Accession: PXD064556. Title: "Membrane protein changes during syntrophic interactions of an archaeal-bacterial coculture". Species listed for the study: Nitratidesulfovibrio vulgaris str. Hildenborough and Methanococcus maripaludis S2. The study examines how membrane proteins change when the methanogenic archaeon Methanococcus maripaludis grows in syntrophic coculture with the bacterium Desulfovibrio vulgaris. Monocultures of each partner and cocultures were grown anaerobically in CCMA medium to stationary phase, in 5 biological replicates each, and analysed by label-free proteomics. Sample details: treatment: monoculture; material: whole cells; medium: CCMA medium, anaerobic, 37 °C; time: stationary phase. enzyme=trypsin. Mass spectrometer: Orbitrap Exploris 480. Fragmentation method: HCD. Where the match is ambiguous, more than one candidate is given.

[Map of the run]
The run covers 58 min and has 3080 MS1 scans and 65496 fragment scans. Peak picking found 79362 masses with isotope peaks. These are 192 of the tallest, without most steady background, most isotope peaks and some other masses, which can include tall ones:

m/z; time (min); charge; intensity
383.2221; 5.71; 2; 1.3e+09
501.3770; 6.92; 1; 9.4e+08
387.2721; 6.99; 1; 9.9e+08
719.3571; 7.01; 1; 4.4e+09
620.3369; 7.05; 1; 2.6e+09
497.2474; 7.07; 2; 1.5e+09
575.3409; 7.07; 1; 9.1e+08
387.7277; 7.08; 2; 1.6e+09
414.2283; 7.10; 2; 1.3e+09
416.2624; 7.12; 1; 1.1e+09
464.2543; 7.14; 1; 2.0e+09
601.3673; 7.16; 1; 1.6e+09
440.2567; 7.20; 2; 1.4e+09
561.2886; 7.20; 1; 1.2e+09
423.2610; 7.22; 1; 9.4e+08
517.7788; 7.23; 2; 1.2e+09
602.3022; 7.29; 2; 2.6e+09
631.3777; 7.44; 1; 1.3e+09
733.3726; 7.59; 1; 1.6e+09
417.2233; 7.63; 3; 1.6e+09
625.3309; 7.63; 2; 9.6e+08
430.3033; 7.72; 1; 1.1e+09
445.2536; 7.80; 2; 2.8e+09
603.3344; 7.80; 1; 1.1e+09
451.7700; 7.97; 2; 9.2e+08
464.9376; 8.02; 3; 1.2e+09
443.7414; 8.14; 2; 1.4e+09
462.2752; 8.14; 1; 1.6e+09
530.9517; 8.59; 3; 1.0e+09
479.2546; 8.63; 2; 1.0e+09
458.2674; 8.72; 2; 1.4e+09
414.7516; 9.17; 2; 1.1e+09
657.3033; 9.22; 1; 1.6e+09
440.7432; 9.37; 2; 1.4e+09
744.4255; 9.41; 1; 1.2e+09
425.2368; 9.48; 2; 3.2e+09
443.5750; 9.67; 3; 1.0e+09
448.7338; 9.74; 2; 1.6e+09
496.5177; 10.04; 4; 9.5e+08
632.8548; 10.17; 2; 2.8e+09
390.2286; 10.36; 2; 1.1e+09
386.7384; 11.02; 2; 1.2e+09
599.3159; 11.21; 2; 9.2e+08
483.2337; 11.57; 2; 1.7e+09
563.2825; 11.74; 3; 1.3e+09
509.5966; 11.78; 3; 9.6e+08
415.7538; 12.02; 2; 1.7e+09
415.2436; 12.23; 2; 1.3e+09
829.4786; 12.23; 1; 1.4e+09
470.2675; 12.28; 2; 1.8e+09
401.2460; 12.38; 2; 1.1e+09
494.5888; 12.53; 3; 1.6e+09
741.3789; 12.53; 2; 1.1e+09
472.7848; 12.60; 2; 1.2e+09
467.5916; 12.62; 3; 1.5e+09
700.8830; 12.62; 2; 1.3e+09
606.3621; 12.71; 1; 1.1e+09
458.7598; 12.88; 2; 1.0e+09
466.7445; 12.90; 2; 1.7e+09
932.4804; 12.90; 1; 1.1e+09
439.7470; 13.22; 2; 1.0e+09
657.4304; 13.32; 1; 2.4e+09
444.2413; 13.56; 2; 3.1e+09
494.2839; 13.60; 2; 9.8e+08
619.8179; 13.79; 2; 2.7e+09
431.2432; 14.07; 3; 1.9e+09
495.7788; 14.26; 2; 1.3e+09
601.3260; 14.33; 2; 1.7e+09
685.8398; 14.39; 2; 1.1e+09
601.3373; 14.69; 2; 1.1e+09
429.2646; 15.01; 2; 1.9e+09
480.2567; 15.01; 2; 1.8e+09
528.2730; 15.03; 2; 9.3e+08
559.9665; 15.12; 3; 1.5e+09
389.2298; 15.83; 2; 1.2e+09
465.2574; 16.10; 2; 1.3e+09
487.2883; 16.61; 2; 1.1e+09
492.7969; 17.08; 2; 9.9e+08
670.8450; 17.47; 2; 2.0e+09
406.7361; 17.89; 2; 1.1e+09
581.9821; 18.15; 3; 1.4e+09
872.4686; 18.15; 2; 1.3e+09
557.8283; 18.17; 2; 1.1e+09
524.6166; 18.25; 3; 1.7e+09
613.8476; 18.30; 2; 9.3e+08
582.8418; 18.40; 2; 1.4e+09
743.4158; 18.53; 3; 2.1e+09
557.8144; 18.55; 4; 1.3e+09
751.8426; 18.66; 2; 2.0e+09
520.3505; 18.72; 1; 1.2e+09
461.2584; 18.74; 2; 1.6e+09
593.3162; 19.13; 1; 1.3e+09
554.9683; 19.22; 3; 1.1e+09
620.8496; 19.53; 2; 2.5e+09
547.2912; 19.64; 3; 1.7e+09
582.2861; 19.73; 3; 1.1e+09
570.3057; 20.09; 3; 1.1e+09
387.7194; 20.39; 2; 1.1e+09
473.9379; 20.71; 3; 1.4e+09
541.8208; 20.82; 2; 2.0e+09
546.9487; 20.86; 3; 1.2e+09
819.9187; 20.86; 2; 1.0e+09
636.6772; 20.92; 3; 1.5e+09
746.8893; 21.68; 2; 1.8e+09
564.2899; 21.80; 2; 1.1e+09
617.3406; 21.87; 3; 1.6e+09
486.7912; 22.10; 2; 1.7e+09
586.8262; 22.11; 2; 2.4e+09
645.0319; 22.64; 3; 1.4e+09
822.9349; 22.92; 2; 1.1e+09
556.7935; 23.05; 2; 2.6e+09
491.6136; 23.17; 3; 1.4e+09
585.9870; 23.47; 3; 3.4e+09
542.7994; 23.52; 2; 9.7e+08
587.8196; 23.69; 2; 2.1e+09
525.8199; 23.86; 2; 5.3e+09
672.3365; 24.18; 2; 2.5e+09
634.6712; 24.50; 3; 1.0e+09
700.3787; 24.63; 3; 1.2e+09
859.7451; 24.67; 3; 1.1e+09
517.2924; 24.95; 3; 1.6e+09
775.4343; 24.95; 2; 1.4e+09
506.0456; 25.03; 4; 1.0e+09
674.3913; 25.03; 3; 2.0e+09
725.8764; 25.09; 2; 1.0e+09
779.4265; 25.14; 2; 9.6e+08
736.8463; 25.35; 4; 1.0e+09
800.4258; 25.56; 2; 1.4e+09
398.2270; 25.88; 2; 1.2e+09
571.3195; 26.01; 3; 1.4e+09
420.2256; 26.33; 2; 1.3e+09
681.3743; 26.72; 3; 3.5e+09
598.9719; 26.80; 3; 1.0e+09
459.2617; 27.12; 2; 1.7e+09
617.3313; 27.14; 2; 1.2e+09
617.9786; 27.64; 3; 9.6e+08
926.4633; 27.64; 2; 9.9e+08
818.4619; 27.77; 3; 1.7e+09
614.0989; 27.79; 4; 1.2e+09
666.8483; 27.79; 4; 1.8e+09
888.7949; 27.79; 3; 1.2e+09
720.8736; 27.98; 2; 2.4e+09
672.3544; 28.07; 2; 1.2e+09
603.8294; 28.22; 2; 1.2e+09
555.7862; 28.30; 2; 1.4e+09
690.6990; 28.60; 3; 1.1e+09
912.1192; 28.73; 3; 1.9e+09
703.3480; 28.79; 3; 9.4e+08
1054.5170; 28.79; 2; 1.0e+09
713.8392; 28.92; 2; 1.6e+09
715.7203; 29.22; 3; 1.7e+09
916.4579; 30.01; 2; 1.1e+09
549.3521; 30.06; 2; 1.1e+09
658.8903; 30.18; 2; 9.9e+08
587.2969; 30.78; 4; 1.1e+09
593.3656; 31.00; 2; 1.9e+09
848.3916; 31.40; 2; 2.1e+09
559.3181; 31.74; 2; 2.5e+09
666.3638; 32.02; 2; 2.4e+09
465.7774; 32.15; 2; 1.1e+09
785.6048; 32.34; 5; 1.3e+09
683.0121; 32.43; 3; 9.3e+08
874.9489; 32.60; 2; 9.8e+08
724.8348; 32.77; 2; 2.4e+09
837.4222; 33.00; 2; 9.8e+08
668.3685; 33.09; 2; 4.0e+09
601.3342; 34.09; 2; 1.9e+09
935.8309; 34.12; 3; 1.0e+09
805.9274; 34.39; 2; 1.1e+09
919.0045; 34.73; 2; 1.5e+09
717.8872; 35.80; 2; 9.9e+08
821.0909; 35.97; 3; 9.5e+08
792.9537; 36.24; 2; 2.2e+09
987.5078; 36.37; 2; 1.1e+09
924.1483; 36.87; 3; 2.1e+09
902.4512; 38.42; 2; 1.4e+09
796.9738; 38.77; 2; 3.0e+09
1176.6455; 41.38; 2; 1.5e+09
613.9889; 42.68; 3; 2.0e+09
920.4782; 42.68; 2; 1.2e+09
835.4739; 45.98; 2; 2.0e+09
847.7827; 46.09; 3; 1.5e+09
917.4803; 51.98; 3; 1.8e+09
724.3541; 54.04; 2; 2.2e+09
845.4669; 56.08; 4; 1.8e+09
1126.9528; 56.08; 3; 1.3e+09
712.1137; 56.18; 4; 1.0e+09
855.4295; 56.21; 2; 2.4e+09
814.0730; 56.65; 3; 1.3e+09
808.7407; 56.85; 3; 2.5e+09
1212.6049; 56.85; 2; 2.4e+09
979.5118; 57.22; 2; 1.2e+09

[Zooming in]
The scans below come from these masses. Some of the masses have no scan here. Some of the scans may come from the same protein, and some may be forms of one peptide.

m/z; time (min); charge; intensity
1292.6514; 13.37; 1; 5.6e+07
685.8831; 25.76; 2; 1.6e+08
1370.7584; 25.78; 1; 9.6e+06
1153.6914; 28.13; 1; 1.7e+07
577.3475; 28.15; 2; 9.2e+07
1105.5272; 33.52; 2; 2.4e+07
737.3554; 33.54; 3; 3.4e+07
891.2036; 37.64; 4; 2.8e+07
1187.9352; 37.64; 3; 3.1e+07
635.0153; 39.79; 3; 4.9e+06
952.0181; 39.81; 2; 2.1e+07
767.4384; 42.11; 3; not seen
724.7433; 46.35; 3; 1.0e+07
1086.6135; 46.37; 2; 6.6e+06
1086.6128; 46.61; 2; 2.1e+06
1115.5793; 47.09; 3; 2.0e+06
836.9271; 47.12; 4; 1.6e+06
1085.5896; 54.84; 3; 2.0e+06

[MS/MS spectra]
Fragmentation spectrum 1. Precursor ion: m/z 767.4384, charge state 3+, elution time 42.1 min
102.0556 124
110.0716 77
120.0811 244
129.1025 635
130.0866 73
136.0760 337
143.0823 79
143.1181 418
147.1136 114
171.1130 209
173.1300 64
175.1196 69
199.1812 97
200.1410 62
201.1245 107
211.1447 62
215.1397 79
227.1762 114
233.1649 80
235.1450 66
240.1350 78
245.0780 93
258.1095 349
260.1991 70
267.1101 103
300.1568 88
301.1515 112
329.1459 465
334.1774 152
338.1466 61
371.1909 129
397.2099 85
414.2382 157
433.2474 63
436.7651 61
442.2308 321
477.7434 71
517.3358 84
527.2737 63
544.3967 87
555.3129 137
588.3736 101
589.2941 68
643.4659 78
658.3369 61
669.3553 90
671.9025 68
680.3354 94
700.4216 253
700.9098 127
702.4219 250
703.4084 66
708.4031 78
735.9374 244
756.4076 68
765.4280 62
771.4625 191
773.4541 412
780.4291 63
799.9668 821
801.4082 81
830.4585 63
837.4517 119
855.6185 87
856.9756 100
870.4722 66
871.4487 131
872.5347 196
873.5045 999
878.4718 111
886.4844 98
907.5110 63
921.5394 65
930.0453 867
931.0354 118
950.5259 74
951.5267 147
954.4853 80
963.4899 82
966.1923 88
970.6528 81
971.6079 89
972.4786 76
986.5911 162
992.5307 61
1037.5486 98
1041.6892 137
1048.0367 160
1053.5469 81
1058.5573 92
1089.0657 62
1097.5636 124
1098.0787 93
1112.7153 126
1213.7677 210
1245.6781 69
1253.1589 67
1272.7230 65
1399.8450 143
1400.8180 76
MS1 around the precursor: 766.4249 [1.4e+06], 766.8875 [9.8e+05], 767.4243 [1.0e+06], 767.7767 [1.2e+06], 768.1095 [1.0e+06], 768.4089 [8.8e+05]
Annotated peaks:
147.1136 y1 +K
544.3967 y4 +KLR
643.4659 y5 +V
855.6185 y7 +VI
970.6528 y8 +D
1041.6892 y9 +A
1112.7153 y10 +A
1213.7677 y11 +T
671.9025 y12++ +E
1399.8450 y13 +G
700.4216 y13++
735.9374 y14++ +A
771.4625 y15++ +A
799.9668 y16++ +G
873.5045 y17++ +F
930.0453 y18++ +L
986.5911 y19++ +I
143.0823 b2 +AA
258.1095 b3 +D
329.1459 b4 +A
442.2308 b5 +I
555.3129 b6 +L
830.4585 b9 +FGA
129.1025 y1-H2O
130.0866 y1-NH3
200.1410 y3-NH3++
921.5394 y18-NH3++
301.1515 a4
414.2382 a5
199.1812 int IL-CO
227.1762 int IL
300.1568 int DAI
102.0556 immonium E
120.0811 immonium F
Match: AADAILFGAAGETAADVIVKLRK
Certainty: very strong, 99%
From: 3-isopropylmalate dehydrogenase (leuB, Q6LZT4)
Probably co-isolated: AVYVKFEISQELEEKTAEVVANAEKIK [z=4] - b2 171.1130, y2 260.1991, b3 334.1774, b4 433.2474, y4 517.3358, y5 588.3736, y6 702.4219, y7 773.4541, b7 837.4517, y12 1272.7230, y13 1400.8180

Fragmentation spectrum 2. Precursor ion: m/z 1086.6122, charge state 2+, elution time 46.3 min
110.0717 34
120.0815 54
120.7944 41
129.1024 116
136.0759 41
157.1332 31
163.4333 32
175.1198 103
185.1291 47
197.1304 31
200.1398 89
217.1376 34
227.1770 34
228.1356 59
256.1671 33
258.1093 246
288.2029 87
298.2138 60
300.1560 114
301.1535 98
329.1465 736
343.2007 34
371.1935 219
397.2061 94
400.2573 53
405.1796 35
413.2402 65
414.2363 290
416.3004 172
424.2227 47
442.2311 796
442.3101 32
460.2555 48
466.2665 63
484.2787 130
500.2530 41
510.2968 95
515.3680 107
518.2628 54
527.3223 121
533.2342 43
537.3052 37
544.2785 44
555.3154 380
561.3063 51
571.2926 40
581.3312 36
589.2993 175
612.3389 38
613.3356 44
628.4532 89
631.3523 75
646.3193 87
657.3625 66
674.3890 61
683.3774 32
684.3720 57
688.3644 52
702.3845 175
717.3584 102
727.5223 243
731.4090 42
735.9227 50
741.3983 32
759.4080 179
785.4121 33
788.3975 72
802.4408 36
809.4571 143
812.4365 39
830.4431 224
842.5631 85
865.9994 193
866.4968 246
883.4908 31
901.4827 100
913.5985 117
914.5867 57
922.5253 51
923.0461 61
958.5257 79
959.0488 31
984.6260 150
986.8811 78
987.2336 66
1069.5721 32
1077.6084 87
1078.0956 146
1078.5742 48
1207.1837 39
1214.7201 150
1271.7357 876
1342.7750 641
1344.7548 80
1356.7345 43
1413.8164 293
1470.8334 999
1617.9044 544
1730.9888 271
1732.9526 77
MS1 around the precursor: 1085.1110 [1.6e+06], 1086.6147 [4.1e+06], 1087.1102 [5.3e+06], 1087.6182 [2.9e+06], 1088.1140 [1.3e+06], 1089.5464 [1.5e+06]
Relative to scan 1, this peptide measures about 128.08 Da lighter. The peaks in common include scan 1's b3, b4, b5, b6 and b9. Moved by the same mass, divided by the ion's charge: scan 1's y7 to 727.5223 (y6 here), y10 to 984.6260 (y9 here), y13 to 1271.7357 (y12 here), y16++ to 735.9227 (y15++ here), y17++ to 809.4571 (y16++ here).
Annotated peaks:
175.1198 y1 +R
288.2029 y2 +L
416.3004 y3 +K
515.3680 y4 +V
628.4532 y5 +I
727.5223 y6 +V
984.6260 y9 +AAD
1214.7201 y11 +ET
1271.7357 y12 +G
1342.7750 y13 +A
1413.8164 y14 +A
1470.8334 y15 +G
735.9227 y15++
1617.9044 y16 +F
809.4571 y16++
1730.9888 y17 +L
865.9994 y17++
258.1093 b3 +AAD
329.1465 b4 +A
442.2311 b5 +I
555.3154 b6 +L
702.3845 b7 +F
759.4080 b8 +G
830.4431 b9 +A
901.4827 b10 +A
424.2227 b5-H2O
537.3052 b6-H2O
684.3720 b7-H2O
741.3983 b8-H2O
812.4365 b9-H2O
301.1535 a4
414.2363 a5
527.3223 a6
674.3890 a7
731.4090 a8
1077.6084 parent-H2O++
1078.0956 parent-NH3++
157.1332 int AI-CO
185.1291 int AI
227.1770 int IL
298.2138 int AIL
300.1560 int DAI
371.1935 int ADAI
413.2402 int DAIL
120.0815 immonium F
866.4968 y17++ isotope
Match: AADAILFGAAGETAADVIVKLR
Certainty: very strong, 99%
From: 3-isopropylmalate dehydrogenase (leuB, Q6LZT4)

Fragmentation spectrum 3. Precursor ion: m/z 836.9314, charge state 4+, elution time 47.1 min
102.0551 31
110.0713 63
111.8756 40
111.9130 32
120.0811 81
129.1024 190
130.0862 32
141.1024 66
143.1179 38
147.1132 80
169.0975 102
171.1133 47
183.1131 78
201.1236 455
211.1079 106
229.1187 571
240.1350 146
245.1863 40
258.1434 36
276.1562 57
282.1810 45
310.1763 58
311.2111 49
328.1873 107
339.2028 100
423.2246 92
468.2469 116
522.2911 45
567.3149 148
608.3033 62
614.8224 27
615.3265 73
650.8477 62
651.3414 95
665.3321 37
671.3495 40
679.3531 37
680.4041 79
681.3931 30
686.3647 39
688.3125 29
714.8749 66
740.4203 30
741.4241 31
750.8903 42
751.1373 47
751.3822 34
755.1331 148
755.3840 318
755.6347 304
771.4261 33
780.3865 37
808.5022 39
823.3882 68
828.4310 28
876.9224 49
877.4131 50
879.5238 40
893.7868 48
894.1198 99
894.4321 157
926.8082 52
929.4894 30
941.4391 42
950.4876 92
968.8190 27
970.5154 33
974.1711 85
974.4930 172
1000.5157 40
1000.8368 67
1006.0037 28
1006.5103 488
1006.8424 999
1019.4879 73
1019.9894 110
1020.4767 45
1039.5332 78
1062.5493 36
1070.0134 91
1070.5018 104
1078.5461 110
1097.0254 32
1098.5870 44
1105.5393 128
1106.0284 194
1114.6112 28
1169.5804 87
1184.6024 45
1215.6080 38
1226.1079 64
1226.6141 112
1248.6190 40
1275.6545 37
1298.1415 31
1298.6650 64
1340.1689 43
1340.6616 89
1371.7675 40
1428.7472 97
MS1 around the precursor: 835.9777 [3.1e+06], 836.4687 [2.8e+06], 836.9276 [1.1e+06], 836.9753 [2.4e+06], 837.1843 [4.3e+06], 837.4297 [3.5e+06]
Annotated peaks:
147.1132 y1 +K
276.1562 y2 +E
423.2246 y3 +F
522.2911 y4 +V
651.3414 y5 +E
823.3882 y7 +GD
894.4321 y8 +A
1078.5461 y10 +AL
1215.6080 y11 +H
608.3033 y11++
665.3321 y12++ +N
876.9224 y15++ +FEF
941.4391 y16++ +E
1019.4879 y18++ +GV
1070.0134 y19++ +T
1105.5393 y20++ +A
1169.5804 y21++ +K
1226.1079 y22++ +L
1275.6545 y23++ +V
1340.1689 y24++ +E
893.7868 y24+++
926.8082 y25+++ +V
950.4876 y26+++ +A
974.1711 y27+++ +A
1006.5103 y28+++ +P
1039.5332 y29+++ +V
229.1187 b2 +EV
328.1873 b3 +V
567.3149 b6 +PAA
129.1024 y1-H2O
130.0862 y1-NH3
258.1434 y2-H2O
1097.0254 y20-NH3++
211.1079 b2-H2O
310.1763 b3-H2O
102.0551 a1
201.1236 a2
141.1024 int PA-CO
143.1179 int AV-CO
169.0975 int PA
171.1133 int AV
240.1350 int PAA
339.2028 int VPAA
468.2469 int PAAVE
110.0713 immonium H
120.0811 immonium F
894.1198 y24+++ isotope
1006.8424 y28+++ isotope
1019.9894 y18++ isotope
1226.6141 y22++ isotope
1340.6616 y24++ isotope
Match: EVVPAAVEVLKATGVEFEFNHALAGDEVFEK
Certainty: very strong, 99%
From: 3-isopropylmalate dehydrogenase (leuB, Q6LZT4)

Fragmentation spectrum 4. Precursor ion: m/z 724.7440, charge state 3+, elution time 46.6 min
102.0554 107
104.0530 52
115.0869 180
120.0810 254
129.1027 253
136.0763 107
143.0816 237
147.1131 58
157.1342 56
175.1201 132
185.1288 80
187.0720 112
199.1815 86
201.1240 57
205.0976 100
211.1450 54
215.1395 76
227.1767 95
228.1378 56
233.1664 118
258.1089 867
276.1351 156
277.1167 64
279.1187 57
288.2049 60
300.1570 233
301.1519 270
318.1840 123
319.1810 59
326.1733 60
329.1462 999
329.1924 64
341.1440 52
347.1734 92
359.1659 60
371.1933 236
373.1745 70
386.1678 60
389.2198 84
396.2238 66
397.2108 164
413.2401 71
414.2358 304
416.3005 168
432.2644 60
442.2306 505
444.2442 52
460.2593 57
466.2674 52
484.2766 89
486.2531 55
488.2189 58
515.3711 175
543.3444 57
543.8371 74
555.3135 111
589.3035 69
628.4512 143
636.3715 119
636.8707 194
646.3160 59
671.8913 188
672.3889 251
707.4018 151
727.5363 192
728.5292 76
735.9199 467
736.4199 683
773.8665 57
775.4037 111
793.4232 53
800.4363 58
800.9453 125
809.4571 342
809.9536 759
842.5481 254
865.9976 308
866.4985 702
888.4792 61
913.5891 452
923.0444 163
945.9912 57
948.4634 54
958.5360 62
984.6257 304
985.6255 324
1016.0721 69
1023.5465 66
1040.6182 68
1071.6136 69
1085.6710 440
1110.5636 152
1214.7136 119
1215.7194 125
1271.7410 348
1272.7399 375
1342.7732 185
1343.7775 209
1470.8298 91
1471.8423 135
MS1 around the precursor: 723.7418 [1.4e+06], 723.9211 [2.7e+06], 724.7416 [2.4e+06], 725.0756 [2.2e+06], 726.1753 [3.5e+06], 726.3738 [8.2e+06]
The same neutral mass as scan 2, at another charge and at about the same time. Shared peaks include scan 2's y9, y11, y12, y13, y15, y15++, y16++ and y17++.
Annotated peaks:
175.1201 y1 +R
288.2049 y2 +L
416.3005 y3 +K
515.3711 y4 +V
628.4512 y5 +I
842.5481 y7 +DV
913.5891 y8 +A
984.6257 y9 +A
1085.6710 y10 +T
543.3444 y10++
1214.7136 y11 +E
1271.7410 y12 +G
636.3715 y12++
1342.7732 y13 +A
671.8913 y13++
707.4018 y14++ +A
1470.8298 y15 +G
735.9199 y15++
809.4571 y16++ +F
865.9976 y17++ +L
143.0816 b2 +AA
258.1089 b3 +D
329.1462 b4 +A
442.2306 b5 +I
555.3135 b6 +L
800.9453 y16-NH3++
115.0869 a2
301.1519 a4
414.2358 a5
157.1342 int AI-CO
185.1288 int AI
187.0720 int AD
199.1815 int IL-CO
205.0976 int FG
227.1767 int IL
276.1351 int FGA
300.1570 int DAI
318.1840 int LFG
347.1734 int FGAA
371.1933 int ADAI
373.1745 int ETAA
389.2198 int LFGA
413.2401 int DAIL
102.0554 immonium E
120.0810 immonium F
672.3889 y13++ isotope
736.4199 y15++ isotope
985.6255 y9 isotope
1215.7194 y11 isotope
1272.7399 y12 isotope
1343.7775 y13 isotope
1471.8423 y15 isotope
Match: AADAILFGAAGETAADVIVKLR
Certainty: very strong, 99%
From: 3-isopropylmalate dehydrogenase (leuB, Q6LZT4)

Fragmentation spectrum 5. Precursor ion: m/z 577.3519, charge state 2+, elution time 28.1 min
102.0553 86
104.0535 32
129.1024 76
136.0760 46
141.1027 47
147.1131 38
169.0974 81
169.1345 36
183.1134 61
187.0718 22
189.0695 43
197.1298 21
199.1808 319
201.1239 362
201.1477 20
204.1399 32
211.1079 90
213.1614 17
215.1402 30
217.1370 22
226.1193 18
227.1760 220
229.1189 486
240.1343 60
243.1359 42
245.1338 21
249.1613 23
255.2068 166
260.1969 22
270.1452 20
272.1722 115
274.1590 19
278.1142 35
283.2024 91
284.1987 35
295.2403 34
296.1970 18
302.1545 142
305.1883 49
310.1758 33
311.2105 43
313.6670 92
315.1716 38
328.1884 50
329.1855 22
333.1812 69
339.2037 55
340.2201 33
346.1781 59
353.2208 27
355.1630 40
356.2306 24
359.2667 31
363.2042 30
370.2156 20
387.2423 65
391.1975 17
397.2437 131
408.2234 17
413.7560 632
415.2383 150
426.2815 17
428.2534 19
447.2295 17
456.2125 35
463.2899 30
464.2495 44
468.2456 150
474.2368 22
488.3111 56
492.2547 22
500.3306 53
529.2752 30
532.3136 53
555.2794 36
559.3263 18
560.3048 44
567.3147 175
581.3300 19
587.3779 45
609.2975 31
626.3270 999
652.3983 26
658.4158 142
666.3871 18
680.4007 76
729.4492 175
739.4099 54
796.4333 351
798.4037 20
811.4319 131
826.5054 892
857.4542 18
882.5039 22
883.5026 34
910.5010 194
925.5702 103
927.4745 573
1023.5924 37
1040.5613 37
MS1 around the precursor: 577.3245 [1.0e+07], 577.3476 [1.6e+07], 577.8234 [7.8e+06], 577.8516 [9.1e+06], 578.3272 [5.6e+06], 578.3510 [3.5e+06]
Against scan 3, the neutral mass is about 2191.01 Da lighter. The peaks in common include that scan's b2, b3, b6 and y1.
Annotated peaks:
147.1131 y1 +K
260.1969 y2 +L
359.2667 y3 +V
488.3111 y4 +E
587.3779 y5 +V
658.4158 y6 +A
729.4492 y7 +A
826.5054 y8 +P
413.7560 y8++
925.5702 y9 +V
463.2899 y9++
229.1189 b2 +EV
328.1884 b3 +V
567.3147 b6 +PAA
666.3871 b7 +V
129.1024 y1-H2O
211.1079 b2-H2O
310.1758 b3-H2O
102.0553 a1
201.1239 a2
240.1343 int PAA
296.1970 int VVP
339.2037 int VPAA
468.2456 int PAAVE
Match: EVVPAAVEVLK
Certainty: strong, 90%
From: 3-isopropylmalate dehydrogenase (leuB, Q6LZT4)
Probably co-isolated: LLMGIPQEPR [z=2] - b2 227.1760, y2 272.1722, b4 415.2383, y4 529.2752, y5 626.3270, y6 739.4099, y7 796.4333, y8 927.4745, y9 1040.5613

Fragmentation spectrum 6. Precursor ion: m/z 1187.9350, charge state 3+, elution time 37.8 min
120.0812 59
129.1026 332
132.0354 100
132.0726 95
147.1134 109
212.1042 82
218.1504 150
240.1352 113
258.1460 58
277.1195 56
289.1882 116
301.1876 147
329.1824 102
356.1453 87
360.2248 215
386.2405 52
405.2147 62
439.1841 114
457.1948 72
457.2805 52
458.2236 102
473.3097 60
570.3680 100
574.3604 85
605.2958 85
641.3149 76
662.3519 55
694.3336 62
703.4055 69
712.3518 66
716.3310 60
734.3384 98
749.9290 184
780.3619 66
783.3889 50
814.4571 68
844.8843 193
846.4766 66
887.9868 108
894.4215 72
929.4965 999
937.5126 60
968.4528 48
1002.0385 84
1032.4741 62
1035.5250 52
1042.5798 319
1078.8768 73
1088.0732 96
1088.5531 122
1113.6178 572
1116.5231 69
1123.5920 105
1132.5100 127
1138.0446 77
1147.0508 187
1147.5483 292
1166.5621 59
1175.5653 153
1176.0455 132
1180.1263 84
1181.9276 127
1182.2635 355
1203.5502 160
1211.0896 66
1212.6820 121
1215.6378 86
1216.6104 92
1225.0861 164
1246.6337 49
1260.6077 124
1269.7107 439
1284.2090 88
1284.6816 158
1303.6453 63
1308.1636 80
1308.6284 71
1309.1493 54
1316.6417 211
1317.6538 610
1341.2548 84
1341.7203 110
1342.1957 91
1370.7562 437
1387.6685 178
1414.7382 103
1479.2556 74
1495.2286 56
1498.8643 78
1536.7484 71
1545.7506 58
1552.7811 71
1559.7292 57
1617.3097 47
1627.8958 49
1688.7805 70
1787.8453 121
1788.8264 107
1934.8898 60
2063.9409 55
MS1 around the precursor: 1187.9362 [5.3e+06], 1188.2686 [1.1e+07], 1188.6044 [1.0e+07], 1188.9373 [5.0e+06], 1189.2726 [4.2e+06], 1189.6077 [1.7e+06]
Annotated peaks:
147.1134 y1 +K
218.1504 y2 +A
289.1882 y3 +A
360.2248 y4 +A
473.3097 y5 +I
574.3604 y6 +T
703.4055 y7 +E
929.4965 y9 +PE
1042.5798 y10 +L
1113.6178 y11 +A
1212.6820 y12 +V
1269.7107 y13 +G
1370.7562 y14 +T
1498.8643 y15 +K
749.9290 y15++
1627.8958 y16 +E
814.4571 y16++
887.9868 y17++ +F
937.5126 y18++ +V
1002.0385 y19++ +E
1088.0732 y21++ +GD
1123.5920 y22++ +A
1180.1263 y23++ +L
1215.6378 y24++ +A
1414.7382 y27++ +FNH
1479.2556 y28++ +E
1552.7811 y29++ +F
1617.3097 y30++ +E
329.1824 b4
458.2236 b5 +E
605.2958 b6 +F
734.3384 b7 +E
1132.5100 b10 +FNH
1203.5502 b11 +A
1316.6417 b12 +L
1387.6685 b13 +A
694.3336 b13++
1559.7292 b15 +GD
780.3619 b15++
1688.7805 b16 +E
844.8843 b16++
1787.8453 b17 +V
894.4215 b17++
1934.8898 b18 +F
2063.9409 b19 +E
1032.4741 b19++
1147.0508 b21++ +KT
1175.5653 b22++ +G
1225.0861 b23++ +V
1260.6077 b24++ +A
129.1026 y1-H2O
212.1042 b3-H2O
716.3310 b7-H2O
1138.0446 b21-H2O++
1166.5621 b22-H2O++
1308.1636 b25-H2O++
1308.6284 b25-NH3++
1536.7484 b29-NH3++
301.1876 a4
1181.9276 parent-H2O+++
1182.2635 parent-NH3+++
240.1352 int EK-H2O
258.1460 int EK
277.1195 int EF
356.1453 int PEE
386.2405 int KTGV
405.2147 int FEK
457.1948 int PEET
641.3149 int PEETIA
120.0812 immonium F
1147.5483 b21++ isotope
Match: ATGVEFEFNHALAGDEVFEKTGVALPEETIAAAK
Certainty: very strong, 99%
From: 3-isopropylmalate dehydrogenase (leuB, Q6LZT4)

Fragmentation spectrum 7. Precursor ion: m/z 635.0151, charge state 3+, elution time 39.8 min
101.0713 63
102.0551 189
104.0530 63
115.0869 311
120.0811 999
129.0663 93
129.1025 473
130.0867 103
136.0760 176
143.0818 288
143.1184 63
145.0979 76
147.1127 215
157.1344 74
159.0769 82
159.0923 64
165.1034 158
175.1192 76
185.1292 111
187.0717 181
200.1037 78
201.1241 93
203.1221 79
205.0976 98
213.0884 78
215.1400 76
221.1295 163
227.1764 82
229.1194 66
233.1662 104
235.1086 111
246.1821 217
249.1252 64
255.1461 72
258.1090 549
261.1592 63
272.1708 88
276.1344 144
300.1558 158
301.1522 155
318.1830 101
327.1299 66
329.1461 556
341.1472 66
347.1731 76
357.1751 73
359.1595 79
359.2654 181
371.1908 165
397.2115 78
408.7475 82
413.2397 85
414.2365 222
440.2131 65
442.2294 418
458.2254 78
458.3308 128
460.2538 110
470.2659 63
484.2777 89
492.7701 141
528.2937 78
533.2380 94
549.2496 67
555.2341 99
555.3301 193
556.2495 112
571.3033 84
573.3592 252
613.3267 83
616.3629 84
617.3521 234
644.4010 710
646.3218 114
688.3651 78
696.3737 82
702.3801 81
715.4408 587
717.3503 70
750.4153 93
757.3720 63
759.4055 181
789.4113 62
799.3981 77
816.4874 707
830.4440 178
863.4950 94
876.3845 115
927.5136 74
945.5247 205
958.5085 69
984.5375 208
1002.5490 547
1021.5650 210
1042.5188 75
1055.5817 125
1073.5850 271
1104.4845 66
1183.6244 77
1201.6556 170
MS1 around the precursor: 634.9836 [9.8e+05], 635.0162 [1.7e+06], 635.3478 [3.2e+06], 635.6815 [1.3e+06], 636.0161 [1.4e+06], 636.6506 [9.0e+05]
Compared with scan 2, the neutral mass is about 269.19 Da lighter. Recurring here: that scan's b3, b4, b5, b7, b8 and b9. Shifted by that mass: scan 2's y3 to 147.1127 (y1 here), y4 to 246.1821 (y2 here), y5 to 359.2654 (y3 here), y6 to 458.3308 (y4 here), y9 to 715.4408 (y7 here).
Annotated peaks:
147.1127 y1 +K
246.1821 y2 +V
359.2654 y3 +I
458.3308 y4 +V
573.3592 y5 +D
644.4010 y6 +A
715.4408 y7 +A
816.4874 y8 +T
408.7475 y8++
945.5247 y9 +E
1002.5490 y10 +G
1073.5850 y11 +A
1201.6556 y13 +GA
143.0818 b2 +AA
258.1090 b3 +D
329.1461 b4 +A
442.2294 b5 +I
702.3801 b7 +LF
759.4055 b8 +G
830.4440 b9 +A
958.5085 b11 +AG
129.1025 y1-H2O
130.0867 y1-NH3
927.5136 y9-H2O
984.5375 y10-H2O
492.7701 y10-H2O++
1055.5817 y11-H2O
528.2937 y11-H2O++
1183.6244 y13-H2O
115.0869 a2
301.1522 a4
414.2365 a5
101.0713 int GA-CO
129.0663 int GA
157.1344 int AI-CO
159.0769 int AD-CO
185.1292 int AI
187.0717 int AD
200.1037 int GAA
205.0976 int FG
227.1764 int IL
233.1662 int LF-CO
261.1592 int LF
276.1344 int FGA
300.1558 int DAI
318.1830 int LFG
347.1731 int FGAA
357.1751 int AADV
359.1595 int AGET
371.1908 int ADAI
413.2397 int DAIL
102.0551 immonium E
120.0811 immonium F
Match: AADAILFGAAGETAADVIVK
Certainty: very strong, 99%
From: 3-isopropylmalate dehydrogenase (leuB, Q6LZT4)

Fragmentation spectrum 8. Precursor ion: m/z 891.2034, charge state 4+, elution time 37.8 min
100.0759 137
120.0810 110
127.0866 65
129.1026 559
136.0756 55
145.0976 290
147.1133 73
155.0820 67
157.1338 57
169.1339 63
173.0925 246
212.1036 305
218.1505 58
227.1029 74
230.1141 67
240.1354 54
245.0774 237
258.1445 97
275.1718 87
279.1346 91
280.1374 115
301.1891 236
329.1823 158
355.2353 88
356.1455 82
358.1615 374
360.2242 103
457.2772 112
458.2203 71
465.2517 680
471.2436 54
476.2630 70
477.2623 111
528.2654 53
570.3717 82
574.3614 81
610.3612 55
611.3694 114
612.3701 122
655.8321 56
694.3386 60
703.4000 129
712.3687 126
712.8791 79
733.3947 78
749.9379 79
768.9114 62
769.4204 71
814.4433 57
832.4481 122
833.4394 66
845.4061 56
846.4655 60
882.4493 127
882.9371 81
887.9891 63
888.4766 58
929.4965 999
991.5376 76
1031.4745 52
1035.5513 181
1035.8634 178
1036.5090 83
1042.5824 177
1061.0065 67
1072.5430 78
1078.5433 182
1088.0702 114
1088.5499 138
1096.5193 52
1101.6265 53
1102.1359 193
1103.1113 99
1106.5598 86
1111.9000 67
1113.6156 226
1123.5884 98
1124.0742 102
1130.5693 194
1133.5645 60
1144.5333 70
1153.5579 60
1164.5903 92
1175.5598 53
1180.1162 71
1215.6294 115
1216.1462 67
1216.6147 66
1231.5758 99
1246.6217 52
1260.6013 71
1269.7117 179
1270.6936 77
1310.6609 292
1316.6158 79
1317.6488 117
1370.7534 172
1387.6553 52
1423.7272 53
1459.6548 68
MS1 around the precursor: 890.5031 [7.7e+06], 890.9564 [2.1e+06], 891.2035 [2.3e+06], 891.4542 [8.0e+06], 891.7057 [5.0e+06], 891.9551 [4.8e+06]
Same neutral mass as scan 6, in a different charge state and at about the same time. Recurring here: that scan's y14, y15++, y16++, y17++, y21++, y22++, y23++ and y24++.
Annotated peaks:
147.1133 y1 +K
218.1505 y2 +A
145.0976 y3++ +A
360.2242 y4 +A
574.3614 y6 +TI
703.4000 y7 +E
832.4481 y8 +E
929.4965 y9 +P
465.2517 y9++
1042.5824 y10 +L
1113.6156 y11 +A
1269.7117 y13 +GV
1370.7534 y14 +T
749.9379 y15++ +K
814.4433 y16++ +E
887.9891 y17++ +F
1088.0702 y21++
1123.5884 y22++ +A
1180.1162 y23++ +L
1215.6294 y24++ +A
1078.5433 y30+++
1130.5693 y32+++ +GV
173.0925 b2 +AT
230.1141 b3 +G
329.1823 b4 +V
458.2203 b5 +E
1316.6158 b12
1387.6553 b13 +A
694.3386 b13++
1096.5193 b20++
1175.5598 b22++ +TG
1260.6013 b24++ +VA
129.1026 y1-H2O
155.0820 b2-H2O
212.1036 b3-H2O
301.1891 a4
227.1029 int PE
240.1354 int EK-H2O
245.0774 int DE
258.1445 int EK
356.1455 int PEE
120.0810 immonium F
Match: ATGVEFEFNHALAGDEVFEKTGVALPEETIAAAK
Certainty: very strong, 99%
From: 3-isopropylmalate dehydrogenase (leuB, Q6LZT4)

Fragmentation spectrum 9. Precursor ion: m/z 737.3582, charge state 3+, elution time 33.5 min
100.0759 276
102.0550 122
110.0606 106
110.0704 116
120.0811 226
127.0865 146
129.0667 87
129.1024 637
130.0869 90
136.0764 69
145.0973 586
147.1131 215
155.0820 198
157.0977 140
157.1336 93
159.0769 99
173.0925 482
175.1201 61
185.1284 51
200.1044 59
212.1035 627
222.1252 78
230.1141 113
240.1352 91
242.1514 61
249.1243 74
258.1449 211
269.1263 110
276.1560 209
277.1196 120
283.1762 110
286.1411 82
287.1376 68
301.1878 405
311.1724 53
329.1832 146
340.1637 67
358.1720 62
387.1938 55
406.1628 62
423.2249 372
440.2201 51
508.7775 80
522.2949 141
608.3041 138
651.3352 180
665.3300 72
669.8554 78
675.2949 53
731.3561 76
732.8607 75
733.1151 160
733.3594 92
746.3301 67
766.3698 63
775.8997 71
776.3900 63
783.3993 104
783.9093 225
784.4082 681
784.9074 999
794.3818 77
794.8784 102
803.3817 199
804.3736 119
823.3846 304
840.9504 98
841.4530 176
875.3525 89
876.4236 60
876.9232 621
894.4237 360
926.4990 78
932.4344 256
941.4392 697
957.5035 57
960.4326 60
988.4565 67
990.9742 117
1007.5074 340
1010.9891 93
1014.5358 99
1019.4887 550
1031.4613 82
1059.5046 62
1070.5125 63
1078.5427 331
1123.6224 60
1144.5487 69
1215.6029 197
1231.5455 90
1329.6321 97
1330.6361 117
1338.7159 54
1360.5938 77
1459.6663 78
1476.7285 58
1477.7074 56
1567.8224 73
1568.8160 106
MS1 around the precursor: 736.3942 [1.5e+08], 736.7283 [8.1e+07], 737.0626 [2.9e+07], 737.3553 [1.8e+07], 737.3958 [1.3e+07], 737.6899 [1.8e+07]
Compared with scan 3, this peptide measures about 1134.64 Da lighter. The peaks in common include scan 3's y8, y10, y11, y11++, y12++, y15++, y16++ and y18++.
Annotated peaks:
147.1131 y1 +K
276.1560 y2 +E
423.2249 y3 +F
522.2949 y4 +V
651.3352 y5 +E
766.3698 y6 +D
823.3846 y7 +G
894.4237 y8 +A
1007.5074 y9 +L
1078.5427 y10 +A
1215.6029 y11 +H
608.3041 y11++
665.3300 y12++ +N
1476.7285 y13 +F
803.3817 y14++ +E
876.9232 y15++ +F
941.4392 y16++ +E
990.9742 y17++ +V
1019.4887 y18++ +G
173.0925 b2 +AT
230.1141 b3 +G
329.1832 b4 +V
129.1024 y1-H2O
130.0869 y1-NH3
258.1449 y2-H2O
794.3818 y14-H2O++
932.4344 y16-H2O++
155.0820 b2-H2O
212.1035 b3-H2O
311.1724 b4-H2O
440.2201 b5-H2O
145.0973 a2
301.1878 a4
731.3561 parent-H2O+++
129.0667 int AG
157.0977 int GV
157.1336 int AL-CO
159.0769 int TG
185.1284 int AL
242.1514 int LAG
249.1243 int EF-CO
277.1196 int EF
286.1411 int GVE
406.1628 int EFE
102.0550 immonium E
110.0704 immonium H
120.0811 immonium F
794.8784 y14-H2O++ isotope
Match: ATGVEFEFNHALAGDEVFEK
Certainty: very strong, 99%
From: 3-isopropylmalate dehydrogenase (leuB, Q6LZT4)

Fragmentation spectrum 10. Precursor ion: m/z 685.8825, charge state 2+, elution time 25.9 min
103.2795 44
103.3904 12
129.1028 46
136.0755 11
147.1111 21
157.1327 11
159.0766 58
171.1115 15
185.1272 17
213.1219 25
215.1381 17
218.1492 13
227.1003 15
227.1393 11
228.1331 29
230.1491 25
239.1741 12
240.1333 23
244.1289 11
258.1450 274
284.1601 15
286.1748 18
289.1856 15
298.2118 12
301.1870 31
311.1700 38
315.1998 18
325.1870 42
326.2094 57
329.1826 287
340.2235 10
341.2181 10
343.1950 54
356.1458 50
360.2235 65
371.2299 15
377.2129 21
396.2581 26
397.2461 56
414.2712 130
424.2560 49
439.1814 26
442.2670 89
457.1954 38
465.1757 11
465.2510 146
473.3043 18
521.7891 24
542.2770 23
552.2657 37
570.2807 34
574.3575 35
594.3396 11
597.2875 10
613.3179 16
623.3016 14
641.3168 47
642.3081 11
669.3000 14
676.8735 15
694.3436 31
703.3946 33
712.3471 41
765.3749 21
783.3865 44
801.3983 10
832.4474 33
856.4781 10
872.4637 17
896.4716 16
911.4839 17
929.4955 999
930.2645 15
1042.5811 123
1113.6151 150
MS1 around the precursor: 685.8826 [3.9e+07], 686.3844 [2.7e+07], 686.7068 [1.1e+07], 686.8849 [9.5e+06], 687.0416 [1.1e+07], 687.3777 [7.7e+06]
Against scan 6, this peptide measures about 2191.03 Da lighter. Recurring here: that scan's y3, y4, y5, y6, y7, y9, y10 and y11. Moved by the same mass, divided by the ion's charge: that scan's y30++ to 521.7891 (y10++ here).
Annotated peaks:
147.1111 y1 +K
218.1492 y2 +A
289.1856 y3 +A
360.2235 y4 +A
473.3043 y5 +I
574.3575 y6 +T
703.3946 y7 +E
832.4474 y8 +E
929.4955 y9 +P
465.2510 y9++
1042.5811 y10 +L
521.7891 y10++
1113.6151 y11 +A
159.0766 b2 +TG
258.1450 b3 +V
329.1826 b4 +A
442.2670 b5 +L
129.1028 y1-H2O
343.1950 y4-NH3
911.4839 y9-H2O
240.1333 b3-H2O
311.1700 b4-H2O
424.2560 b5-H2O
230.1491 a3
301.1870 a4
414.2712 a5
676.8735 parent-H2O++
157.1327 int AL-CO
171.1115 int VA
185.1272 int AL
215.1381 int TI
228.1331 int GVA
286.1748 int TIA
341.2181 int GVAL
356.1458 int PEE
457.1954 int PEET
570.2807 int PEETI
641.3168 int PEETIA
Match: TGVALPEETIAAAK
Certainty: very strong, 99%
From: 3-isopropylmalate dehydrogenase (leuB, Q6LZT4)

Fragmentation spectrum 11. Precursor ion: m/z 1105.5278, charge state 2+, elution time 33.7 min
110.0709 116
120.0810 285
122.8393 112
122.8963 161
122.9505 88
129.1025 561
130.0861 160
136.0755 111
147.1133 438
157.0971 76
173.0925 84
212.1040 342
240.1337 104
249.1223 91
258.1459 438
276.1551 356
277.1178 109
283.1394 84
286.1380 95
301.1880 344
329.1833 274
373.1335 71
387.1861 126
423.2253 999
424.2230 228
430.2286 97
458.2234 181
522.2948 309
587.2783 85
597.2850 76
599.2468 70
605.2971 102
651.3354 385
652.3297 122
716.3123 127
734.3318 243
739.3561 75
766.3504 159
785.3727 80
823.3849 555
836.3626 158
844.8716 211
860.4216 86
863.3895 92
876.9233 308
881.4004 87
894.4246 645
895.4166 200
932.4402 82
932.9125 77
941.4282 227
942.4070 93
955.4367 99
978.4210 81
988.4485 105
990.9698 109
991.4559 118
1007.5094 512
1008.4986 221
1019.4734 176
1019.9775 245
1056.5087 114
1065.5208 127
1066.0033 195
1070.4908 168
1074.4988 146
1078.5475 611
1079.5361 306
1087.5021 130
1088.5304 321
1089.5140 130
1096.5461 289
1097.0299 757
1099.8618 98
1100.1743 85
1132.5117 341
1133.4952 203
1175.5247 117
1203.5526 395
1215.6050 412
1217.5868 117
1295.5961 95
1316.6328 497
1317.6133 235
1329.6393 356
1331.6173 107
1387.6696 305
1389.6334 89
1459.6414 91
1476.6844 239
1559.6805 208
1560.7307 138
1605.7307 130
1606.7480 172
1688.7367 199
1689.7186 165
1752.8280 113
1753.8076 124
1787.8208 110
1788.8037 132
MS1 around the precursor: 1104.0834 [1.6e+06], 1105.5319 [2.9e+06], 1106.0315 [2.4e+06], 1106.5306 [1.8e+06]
The same neutral mass as scan 9, in a different charge state and at about the same time. Recurring here: that scan's y8, y9, y10, y11, y15++, y16++, y17++ and y18++.
Annotated peaks:
147.1133 y1 +K
276.1551 y2 +E
423.2253 y3 +F
522.2948 y4 +V
651.3354 y5 +E
766.3504 y6 +D
823.3849 y7 +G
894.4246 y8 +A
1007.5094 y9 +L
1078.5475 y10 +A
1215.6050 y11 +H
1329.6393 y12 +N
1476.6844 y13 +F
1605.7307 y14 +E
1752.8280 y15 +F
876.9233 y15++
941.4282 y16++ +E
990.9698 y17++ +V
1019.4734 y18++ +G
173.0925 b2 +AT
329.1833 b4 +GV
458.2234 b5 +E
605.2971 b6 +F
734.3318 b7 +E
881.4004 b8 +F
1132.5117 b10 +NH
1203.5526 b11 +A
1316.6328 b12 +L
1387.6696 b13 +A
1688.7367 b16 +GDE
844.8716 b16++
1787.8208 b17 +V
129.1025 y1-H2O
130.0861 y1-NH3
258.1459 y2-H2O
932.4402 y16-H2O++
932.9125 y16-NH3++
212.1040 b3-H2O
587.2783 b6-H2O
716.3123 b7-H2O
863.3895 b8-H2O
978.4210 b9-NH3
836.3626 b16-NH3++
301.1880 a4
430.2286 a5
1097.0299 parent-NH3++
157.0971 int GV
249.1223 int EF-CO
277.1178 int EF
286.1380 int GVE
373.1335 int AGDE
387.1861 int TGVE
110.0709 immonium H
120.0810 immonium F
1019.9775 y18++ isotope
Match: ATGVEFEFNHALAGDEVFEK
Certainty: very strong, 99%
From: 3-isopropylmalate dehydrogenase (leuB, Q6LZT4)

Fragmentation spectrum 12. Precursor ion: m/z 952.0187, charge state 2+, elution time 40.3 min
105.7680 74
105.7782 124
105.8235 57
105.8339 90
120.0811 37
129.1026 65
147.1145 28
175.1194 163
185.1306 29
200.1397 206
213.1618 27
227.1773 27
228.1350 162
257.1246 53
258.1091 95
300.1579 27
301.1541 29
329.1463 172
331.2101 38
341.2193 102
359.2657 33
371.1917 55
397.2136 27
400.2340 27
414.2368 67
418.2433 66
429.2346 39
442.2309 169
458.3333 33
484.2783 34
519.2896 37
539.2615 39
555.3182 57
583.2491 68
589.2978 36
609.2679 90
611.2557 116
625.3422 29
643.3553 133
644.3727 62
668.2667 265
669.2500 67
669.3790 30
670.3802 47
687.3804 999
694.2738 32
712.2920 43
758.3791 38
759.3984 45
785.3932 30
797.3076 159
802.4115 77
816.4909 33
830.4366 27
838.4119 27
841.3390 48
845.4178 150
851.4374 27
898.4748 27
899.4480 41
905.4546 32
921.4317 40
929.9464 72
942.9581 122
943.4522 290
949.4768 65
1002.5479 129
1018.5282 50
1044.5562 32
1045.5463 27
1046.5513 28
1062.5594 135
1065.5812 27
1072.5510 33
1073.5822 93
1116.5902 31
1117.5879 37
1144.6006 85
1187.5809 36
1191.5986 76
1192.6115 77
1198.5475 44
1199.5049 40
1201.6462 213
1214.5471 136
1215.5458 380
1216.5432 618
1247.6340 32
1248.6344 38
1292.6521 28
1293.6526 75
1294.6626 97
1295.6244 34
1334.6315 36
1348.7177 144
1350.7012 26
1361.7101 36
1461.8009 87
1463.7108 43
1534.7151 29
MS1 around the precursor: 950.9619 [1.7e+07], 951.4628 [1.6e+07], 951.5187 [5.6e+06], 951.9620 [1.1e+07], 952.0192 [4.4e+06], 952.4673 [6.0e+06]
The same neutral mass as scan 7, in a different charge state. The peaks in common include scan 7's b9, y1, y3, y4, y8, y10, y11 and y13.
Annotated peaks:
147.1145 y1 +K
359.2657 y3 +IV
458.3333 y4 +V
816.4909 y8
1002.5479 y10 +GE
1073.5822 y11 +A
1201.6462 y13 +GA
1348.7177 y14 +F
1461.8009 y15 +L
258.1091 b3 +AAD
329.1463 b4 +A
442.2309 b5 +I
555.3182 b6 +L
759.3984 b8 +FG
830.4366 b9 +A
129.1026 y1-H2O
301.1541 a4
414.2368 a5
120.0811 immonium F
Match: AADAILFGAAGETAADVIVK
Certainty: very strong, 99%
From: 3-isopropylmalate dehydrogenase (leuB, Q6LZT4)

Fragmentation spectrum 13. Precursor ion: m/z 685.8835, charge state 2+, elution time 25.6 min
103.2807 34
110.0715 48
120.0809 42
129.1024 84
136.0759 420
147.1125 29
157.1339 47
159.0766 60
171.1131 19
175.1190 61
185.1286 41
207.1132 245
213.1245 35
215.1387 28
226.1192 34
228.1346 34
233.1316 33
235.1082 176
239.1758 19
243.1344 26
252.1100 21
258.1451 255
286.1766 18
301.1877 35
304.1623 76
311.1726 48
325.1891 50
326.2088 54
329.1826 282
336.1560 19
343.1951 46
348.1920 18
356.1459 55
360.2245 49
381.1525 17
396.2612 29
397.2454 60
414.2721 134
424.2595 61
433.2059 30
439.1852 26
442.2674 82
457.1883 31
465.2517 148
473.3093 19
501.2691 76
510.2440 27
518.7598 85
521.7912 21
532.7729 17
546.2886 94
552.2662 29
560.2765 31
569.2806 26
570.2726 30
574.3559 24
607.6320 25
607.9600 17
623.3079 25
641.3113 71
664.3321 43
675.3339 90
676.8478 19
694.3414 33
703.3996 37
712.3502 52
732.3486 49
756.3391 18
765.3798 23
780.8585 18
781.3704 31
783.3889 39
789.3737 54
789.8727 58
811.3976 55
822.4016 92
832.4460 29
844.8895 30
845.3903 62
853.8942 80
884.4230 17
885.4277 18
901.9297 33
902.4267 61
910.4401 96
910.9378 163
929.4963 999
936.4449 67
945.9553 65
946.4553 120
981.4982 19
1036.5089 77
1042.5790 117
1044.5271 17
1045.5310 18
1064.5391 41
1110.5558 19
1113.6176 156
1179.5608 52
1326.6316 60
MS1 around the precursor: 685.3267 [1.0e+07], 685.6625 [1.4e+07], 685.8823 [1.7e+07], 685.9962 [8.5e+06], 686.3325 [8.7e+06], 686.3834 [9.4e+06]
Same precursor as scan 10 and at about the same time. Recurring here: that scan's y6, y7, y8, y9, y9++, y10, y10++ and y11.
Annotated peaks:
147.1125 y1 +K
360.2245 y4 +AAA
473.3093 y5 +I
574.3559 y6 +T
703.3996 y7 +E
832.4460 y8 +E
929.4963 y9 +P
465.2517 y9++
1042.5790 y10 +L
521.7912 y10++
1113.6176 y11 +A
159.0766 b2 +TG
258.1451 b3 +V
329.1826 b4 +A
442.2674 b5 +L
129.1024 y1-H2O
343.1951 y4-NH3
311.1726 b4-H2O
424.2595 b5-H2O
301.1877 a4
414.2721 a5
228.1346 int GVA
286.1766 int TIA
356.1459 int PEE
641.3113 int PEETIA
Match: TGVALPEETIAAAK
Certainty: very strong, 99%
From: 3-isopropylmalate dehydrogenase (leuB, Q6LZT4)
Probably co-isolated: YAIENHFDKNFELEER [z=3] - y1 175.1190, b2 235.1082, y2 304.1623, b3 348.1920, y3 433.2059, y4 546.2886, y5 675.3339, y6 822.4016, y7 936.4449, y8 1064.5391, y9 1179.5608, y10 1326.6316

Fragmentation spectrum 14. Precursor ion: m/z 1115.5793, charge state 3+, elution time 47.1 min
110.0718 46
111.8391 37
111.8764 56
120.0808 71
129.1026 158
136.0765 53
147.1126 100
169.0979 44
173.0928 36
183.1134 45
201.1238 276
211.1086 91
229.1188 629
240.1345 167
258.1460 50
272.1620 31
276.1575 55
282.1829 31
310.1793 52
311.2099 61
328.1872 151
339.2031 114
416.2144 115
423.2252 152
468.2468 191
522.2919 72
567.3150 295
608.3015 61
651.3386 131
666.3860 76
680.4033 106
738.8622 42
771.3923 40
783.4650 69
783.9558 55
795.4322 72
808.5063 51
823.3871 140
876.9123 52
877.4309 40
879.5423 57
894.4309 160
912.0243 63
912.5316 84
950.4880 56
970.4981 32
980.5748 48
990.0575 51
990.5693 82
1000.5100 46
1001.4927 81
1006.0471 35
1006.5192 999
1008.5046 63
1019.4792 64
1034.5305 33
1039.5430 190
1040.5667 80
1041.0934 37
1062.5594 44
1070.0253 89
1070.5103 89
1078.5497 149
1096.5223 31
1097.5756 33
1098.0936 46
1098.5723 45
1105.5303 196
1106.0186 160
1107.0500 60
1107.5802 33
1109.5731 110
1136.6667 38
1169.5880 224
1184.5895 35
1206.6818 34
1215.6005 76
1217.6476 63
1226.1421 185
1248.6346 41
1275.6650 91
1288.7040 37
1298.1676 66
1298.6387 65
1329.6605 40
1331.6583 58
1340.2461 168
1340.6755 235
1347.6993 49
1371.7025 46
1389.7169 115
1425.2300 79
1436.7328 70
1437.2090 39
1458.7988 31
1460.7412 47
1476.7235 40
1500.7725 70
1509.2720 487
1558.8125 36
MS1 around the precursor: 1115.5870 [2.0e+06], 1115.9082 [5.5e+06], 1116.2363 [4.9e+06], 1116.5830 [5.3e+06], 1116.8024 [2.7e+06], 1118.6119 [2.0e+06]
The same neutral mass as scan 3, at another charge and at about the same time. The peaks in common include that scan's y11++, y15++, y18++, y19++, y20++, y23++, y28+++ and y29+++.
Annotated peaks:
147.1126 y1 +K
276.1575 y2 +E
423.2252 y3 +F
522.2919 y4 +V
651.3386 y5 +E
823.3871 y7 +GD
894.4309 y8 +A
1078.5497 y10 +AL
1215.6005 y11 +H
608.3015 y11++
1329.6605 y12 +N
1476.7235 y13 +F
738.8622 y13++
876.9123 y15++ +FE
1019.4792 y18++ +GVE
1070.0253 y19++ +T
1105.5303 y20++ +A
1275.6650 y23++ +VLK
1389.7169 y25++ +VE
1425.2300 y26++ +A
1460.7412 y27++ +A
1509.2720 y28++ +P
1006.5192 y28+++
1558.8125 y29++ +V
1039.5430 y29+++
229.1188 b2 +EV
328.1872 b3 +V
567.3150 b6 +PAA
666.3860 b7 +V
795.4322 b8 +E
1226.1421 b23++
1347.6993 b26++ +AGD
129.1026 y1-H2O
258.1460 y2-H2O
1096.5223 y20-H2O++
1331.6583 y24-NH3++
1500.7725 y28-NH3++
211.1086 b2-H2O
310.1793 b3-H2O
1217.6476 b23-NH3++
201.1238 a2
1109.5731 parent-H2O+++
169.0979 int PA
173.0928 int AT
240.1345 int PAA
339.2031 int VPAA
468.2468 int PAAVE
110.0718 immonium H
120.0808 immonium F
Match: EVVPAAVEVLKATGVEFEFNHALAGDEVFEK
Certainty: very strong, 99%
From: 3-isopropylmalate dehydrogenase (leuB, Q6LZT4)

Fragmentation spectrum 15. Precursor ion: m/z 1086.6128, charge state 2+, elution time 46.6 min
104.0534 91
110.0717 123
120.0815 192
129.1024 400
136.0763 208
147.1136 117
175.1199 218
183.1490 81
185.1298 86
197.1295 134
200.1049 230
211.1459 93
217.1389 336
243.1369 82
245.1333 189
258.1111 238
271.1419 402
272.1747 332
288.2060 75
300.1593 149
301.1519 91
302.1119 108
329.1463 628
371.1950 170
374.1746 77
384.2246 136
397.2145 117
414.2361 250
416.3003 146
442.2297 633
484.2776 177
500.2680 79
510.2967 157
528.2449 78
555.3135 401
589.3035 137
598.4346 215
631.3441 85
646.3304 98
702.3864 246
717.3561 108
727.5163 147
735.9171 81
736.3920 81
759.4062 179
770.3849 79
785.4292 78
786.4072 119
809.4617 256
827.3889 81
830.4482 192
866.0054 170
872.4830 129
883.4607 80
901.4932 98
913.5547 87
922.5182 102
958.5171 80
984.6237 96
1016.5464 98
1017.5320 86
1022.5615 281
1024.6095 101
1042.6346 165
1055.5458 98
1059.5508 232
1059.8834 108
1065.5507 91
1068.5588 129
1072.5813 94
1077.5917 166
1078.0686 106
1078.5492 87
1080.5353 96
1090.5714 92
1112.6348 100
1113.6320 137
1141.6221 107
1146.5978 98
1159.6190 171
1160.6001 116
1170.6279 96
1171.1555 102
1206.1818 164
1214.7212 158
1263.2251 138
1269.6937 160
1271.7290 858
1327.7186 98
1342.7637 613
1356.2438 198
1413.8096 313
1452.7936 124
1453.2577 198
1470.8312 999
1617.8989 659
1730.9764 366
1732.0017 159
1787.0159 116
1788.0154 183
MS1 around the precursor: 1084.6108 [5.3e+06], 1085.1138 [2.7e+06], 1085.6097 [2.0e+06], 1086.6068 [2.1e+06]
The same neutral mass as scan 4, in a different charge state and at about the same time. The peaks in common include scan 4's y9, y11, y12, y13, y15, y15++, y16++ and y17++.
Annotated peaks:
175.1199 y1 +R
288.2060 y2 +L
416.3003 y3 +K
727.5163 y6 +VIV
984.6237 y9 +AAD
1214.7212 y11 +ET
1271.7290 y12 +G
1342.7637 y13 +A
1413.8096 y14 +A
1470.8312 y15 +G
735.9171 y15++
1617.8989 y16 +F
809.4617 y16++
1730.9764 y17 +L
866.0054 y17++
922.5182 y18++ +I
258.1111 b3 +AAD
329.1463 b4 +A
442.2297 b5 +I
555.3135 b6 +L
702.3864 b7 +F
759.4062 b8 +G
830.4482 b9 +A
901.4932 b10 +A
958.5171 b11 +G
1452.7936 y15-H2O
883.4607 b10-H2O
301.1519 a4
414.2361 a5
1077.5917 parent-H2O++
185.1298 int AI
200.1049 int GAA
371.1950 int ADAI
120.0815 immonium F
Match: AADAILFGAAGETAADVIVKLR
Certainty: very strong, 99%
From: 3-isopropylmalate dehydrogenase (leuB, Q6LZT4)

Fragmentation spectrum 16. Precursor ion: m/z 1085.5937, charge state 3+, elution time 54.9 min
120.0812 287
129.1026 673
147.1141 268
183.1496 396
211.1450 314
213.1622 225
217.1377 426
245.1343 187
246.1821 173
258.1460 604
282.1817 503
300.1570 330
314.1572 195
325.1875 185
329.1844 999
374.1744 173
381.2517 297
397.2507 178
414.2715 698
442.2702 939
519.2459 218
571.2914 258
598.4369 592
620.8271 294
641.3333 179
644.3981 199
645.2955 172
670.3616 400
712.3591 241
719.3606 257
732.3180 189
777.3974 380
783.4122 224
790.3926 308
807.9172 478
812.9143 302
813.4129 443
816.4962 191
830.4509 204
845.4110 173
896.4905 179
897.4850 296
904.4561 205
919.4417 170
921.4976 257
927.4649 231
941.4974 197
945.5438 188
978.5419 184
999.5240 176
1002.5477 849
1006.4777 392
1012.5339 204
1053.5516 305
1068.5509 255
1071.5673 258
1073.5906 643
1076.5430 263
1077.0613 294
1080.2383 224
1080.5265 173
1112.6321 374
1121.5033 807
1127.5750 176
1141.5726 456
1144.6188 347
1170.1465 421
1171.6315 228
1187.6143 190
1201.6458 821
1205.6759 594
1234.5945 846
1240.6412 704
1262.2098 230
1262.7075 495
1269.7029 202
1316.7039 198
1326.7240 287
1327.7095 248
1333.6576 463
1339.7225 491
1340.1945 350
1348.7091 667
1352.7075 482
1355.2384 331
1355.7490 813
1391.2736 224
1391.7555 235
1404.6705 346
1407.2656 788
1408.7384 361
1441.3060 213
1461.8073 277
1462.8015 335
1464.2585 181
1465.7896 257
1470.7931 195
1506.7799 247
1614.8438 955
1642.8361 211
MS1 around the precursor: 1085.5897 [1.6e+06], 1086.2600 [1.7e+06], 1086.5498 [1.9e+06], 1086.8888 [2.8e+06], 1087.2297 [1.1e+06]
Relative to scan 7, the neutral mass is about 1351.74 Da heavier. Shared peaks include scan 7's y1, y2, y6, y8, y9, y10, y11 and y13.
Annotated peaks:
147.1141 y1 +K
246.1821 y2 +V
644.3981 y6
816.4962 y8 +TA
945.5438 y9 +E
1002.5477 y10 +G
1073.5906 y11 +A
1144.6188 y12 +A
1201.6458 y13 +G
1348.7091 y14 +F
1461.8073 y15 +L
1407.2656 y29++
258.1460 b3 +TGV
329.1844 b4 +A
442.2702 b5 +L
897.4850 b19++
129.1026 y1-H2O
1127.5750 y12-NH3
1170.1465 y25-H2O++
414.2715 a5
282.1817 int ALP
300.1570 int DAI
381.2517 int VALP
120.0812 immonium F
1462.8015 y15 isotope
Match: TGVALPEETIAAAKAADAILFGAAGETAADVIVK
Certainty: strong, 90%
From: 3-isopropylmalate dehydrogenase (leuB, Q6LZT4)

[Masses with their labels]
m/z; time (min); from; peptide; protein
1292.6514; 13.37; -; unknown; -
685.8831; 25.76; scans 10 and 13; TGVALPEETIAAAK; leuB
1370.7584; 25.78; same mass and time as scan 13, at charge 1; TGVALPEETIAAAK; leuB
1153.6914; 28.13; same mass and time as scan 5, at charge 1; EVVPAAVEVLK; leuB
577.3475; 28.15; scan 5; EVVPAAVEVLK; leuB
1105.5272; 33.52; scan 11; ATGVEFEFNHALAGDEVFEK; leuB
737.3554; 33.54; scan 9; ATGVEFEFNHALAGDEVFEK; leuB
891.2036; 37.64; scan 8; ATGVEFEFNHALAGDEVFEKTGVALPEETIAAAK; leuB
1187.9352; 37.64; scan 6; ATGVEFEFNHALAGDEVFEKTGVALPEETIAAAK; leuB
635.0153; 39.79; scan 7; AADAILFGAAGETAADVIVK; leuB
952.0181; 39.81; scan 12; AADAILFGAAGETAADVIVK; leuB
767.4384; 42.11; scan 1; AADAILFGAAGETAADVIVKLRK; leuB
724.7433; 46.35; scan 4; AADAILFGAAGETAADVIVKLR; leuB
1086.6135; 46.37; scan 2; AADAILFGAAGETAADVIVKLR; leuB
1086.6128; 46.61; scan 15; AADAILFGAAGETAADVIVKLR; leuB
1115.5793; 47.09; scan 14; EVVPAAVEVLKATGVEFEFNHALAGDEVFEK; leuB
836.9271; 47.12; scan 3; EVVPAAVEVLKATGVEFEFNHALAGDEVFEK; leuB
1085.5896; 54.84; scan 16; TGVALPEETIAAAKAADAILFGAAGETAADVIVK; leuB

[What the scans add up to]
- Scans 1, 2, 3, 4, 5, 6, 7, 8, 9, 10, 11, 12, 13, 14, 15 and 16: 9 peptides of 3-isopropylmalate dehydrogenase (leuB, Q6LZT4). These scans cover residues 15-82 of its 330 residues.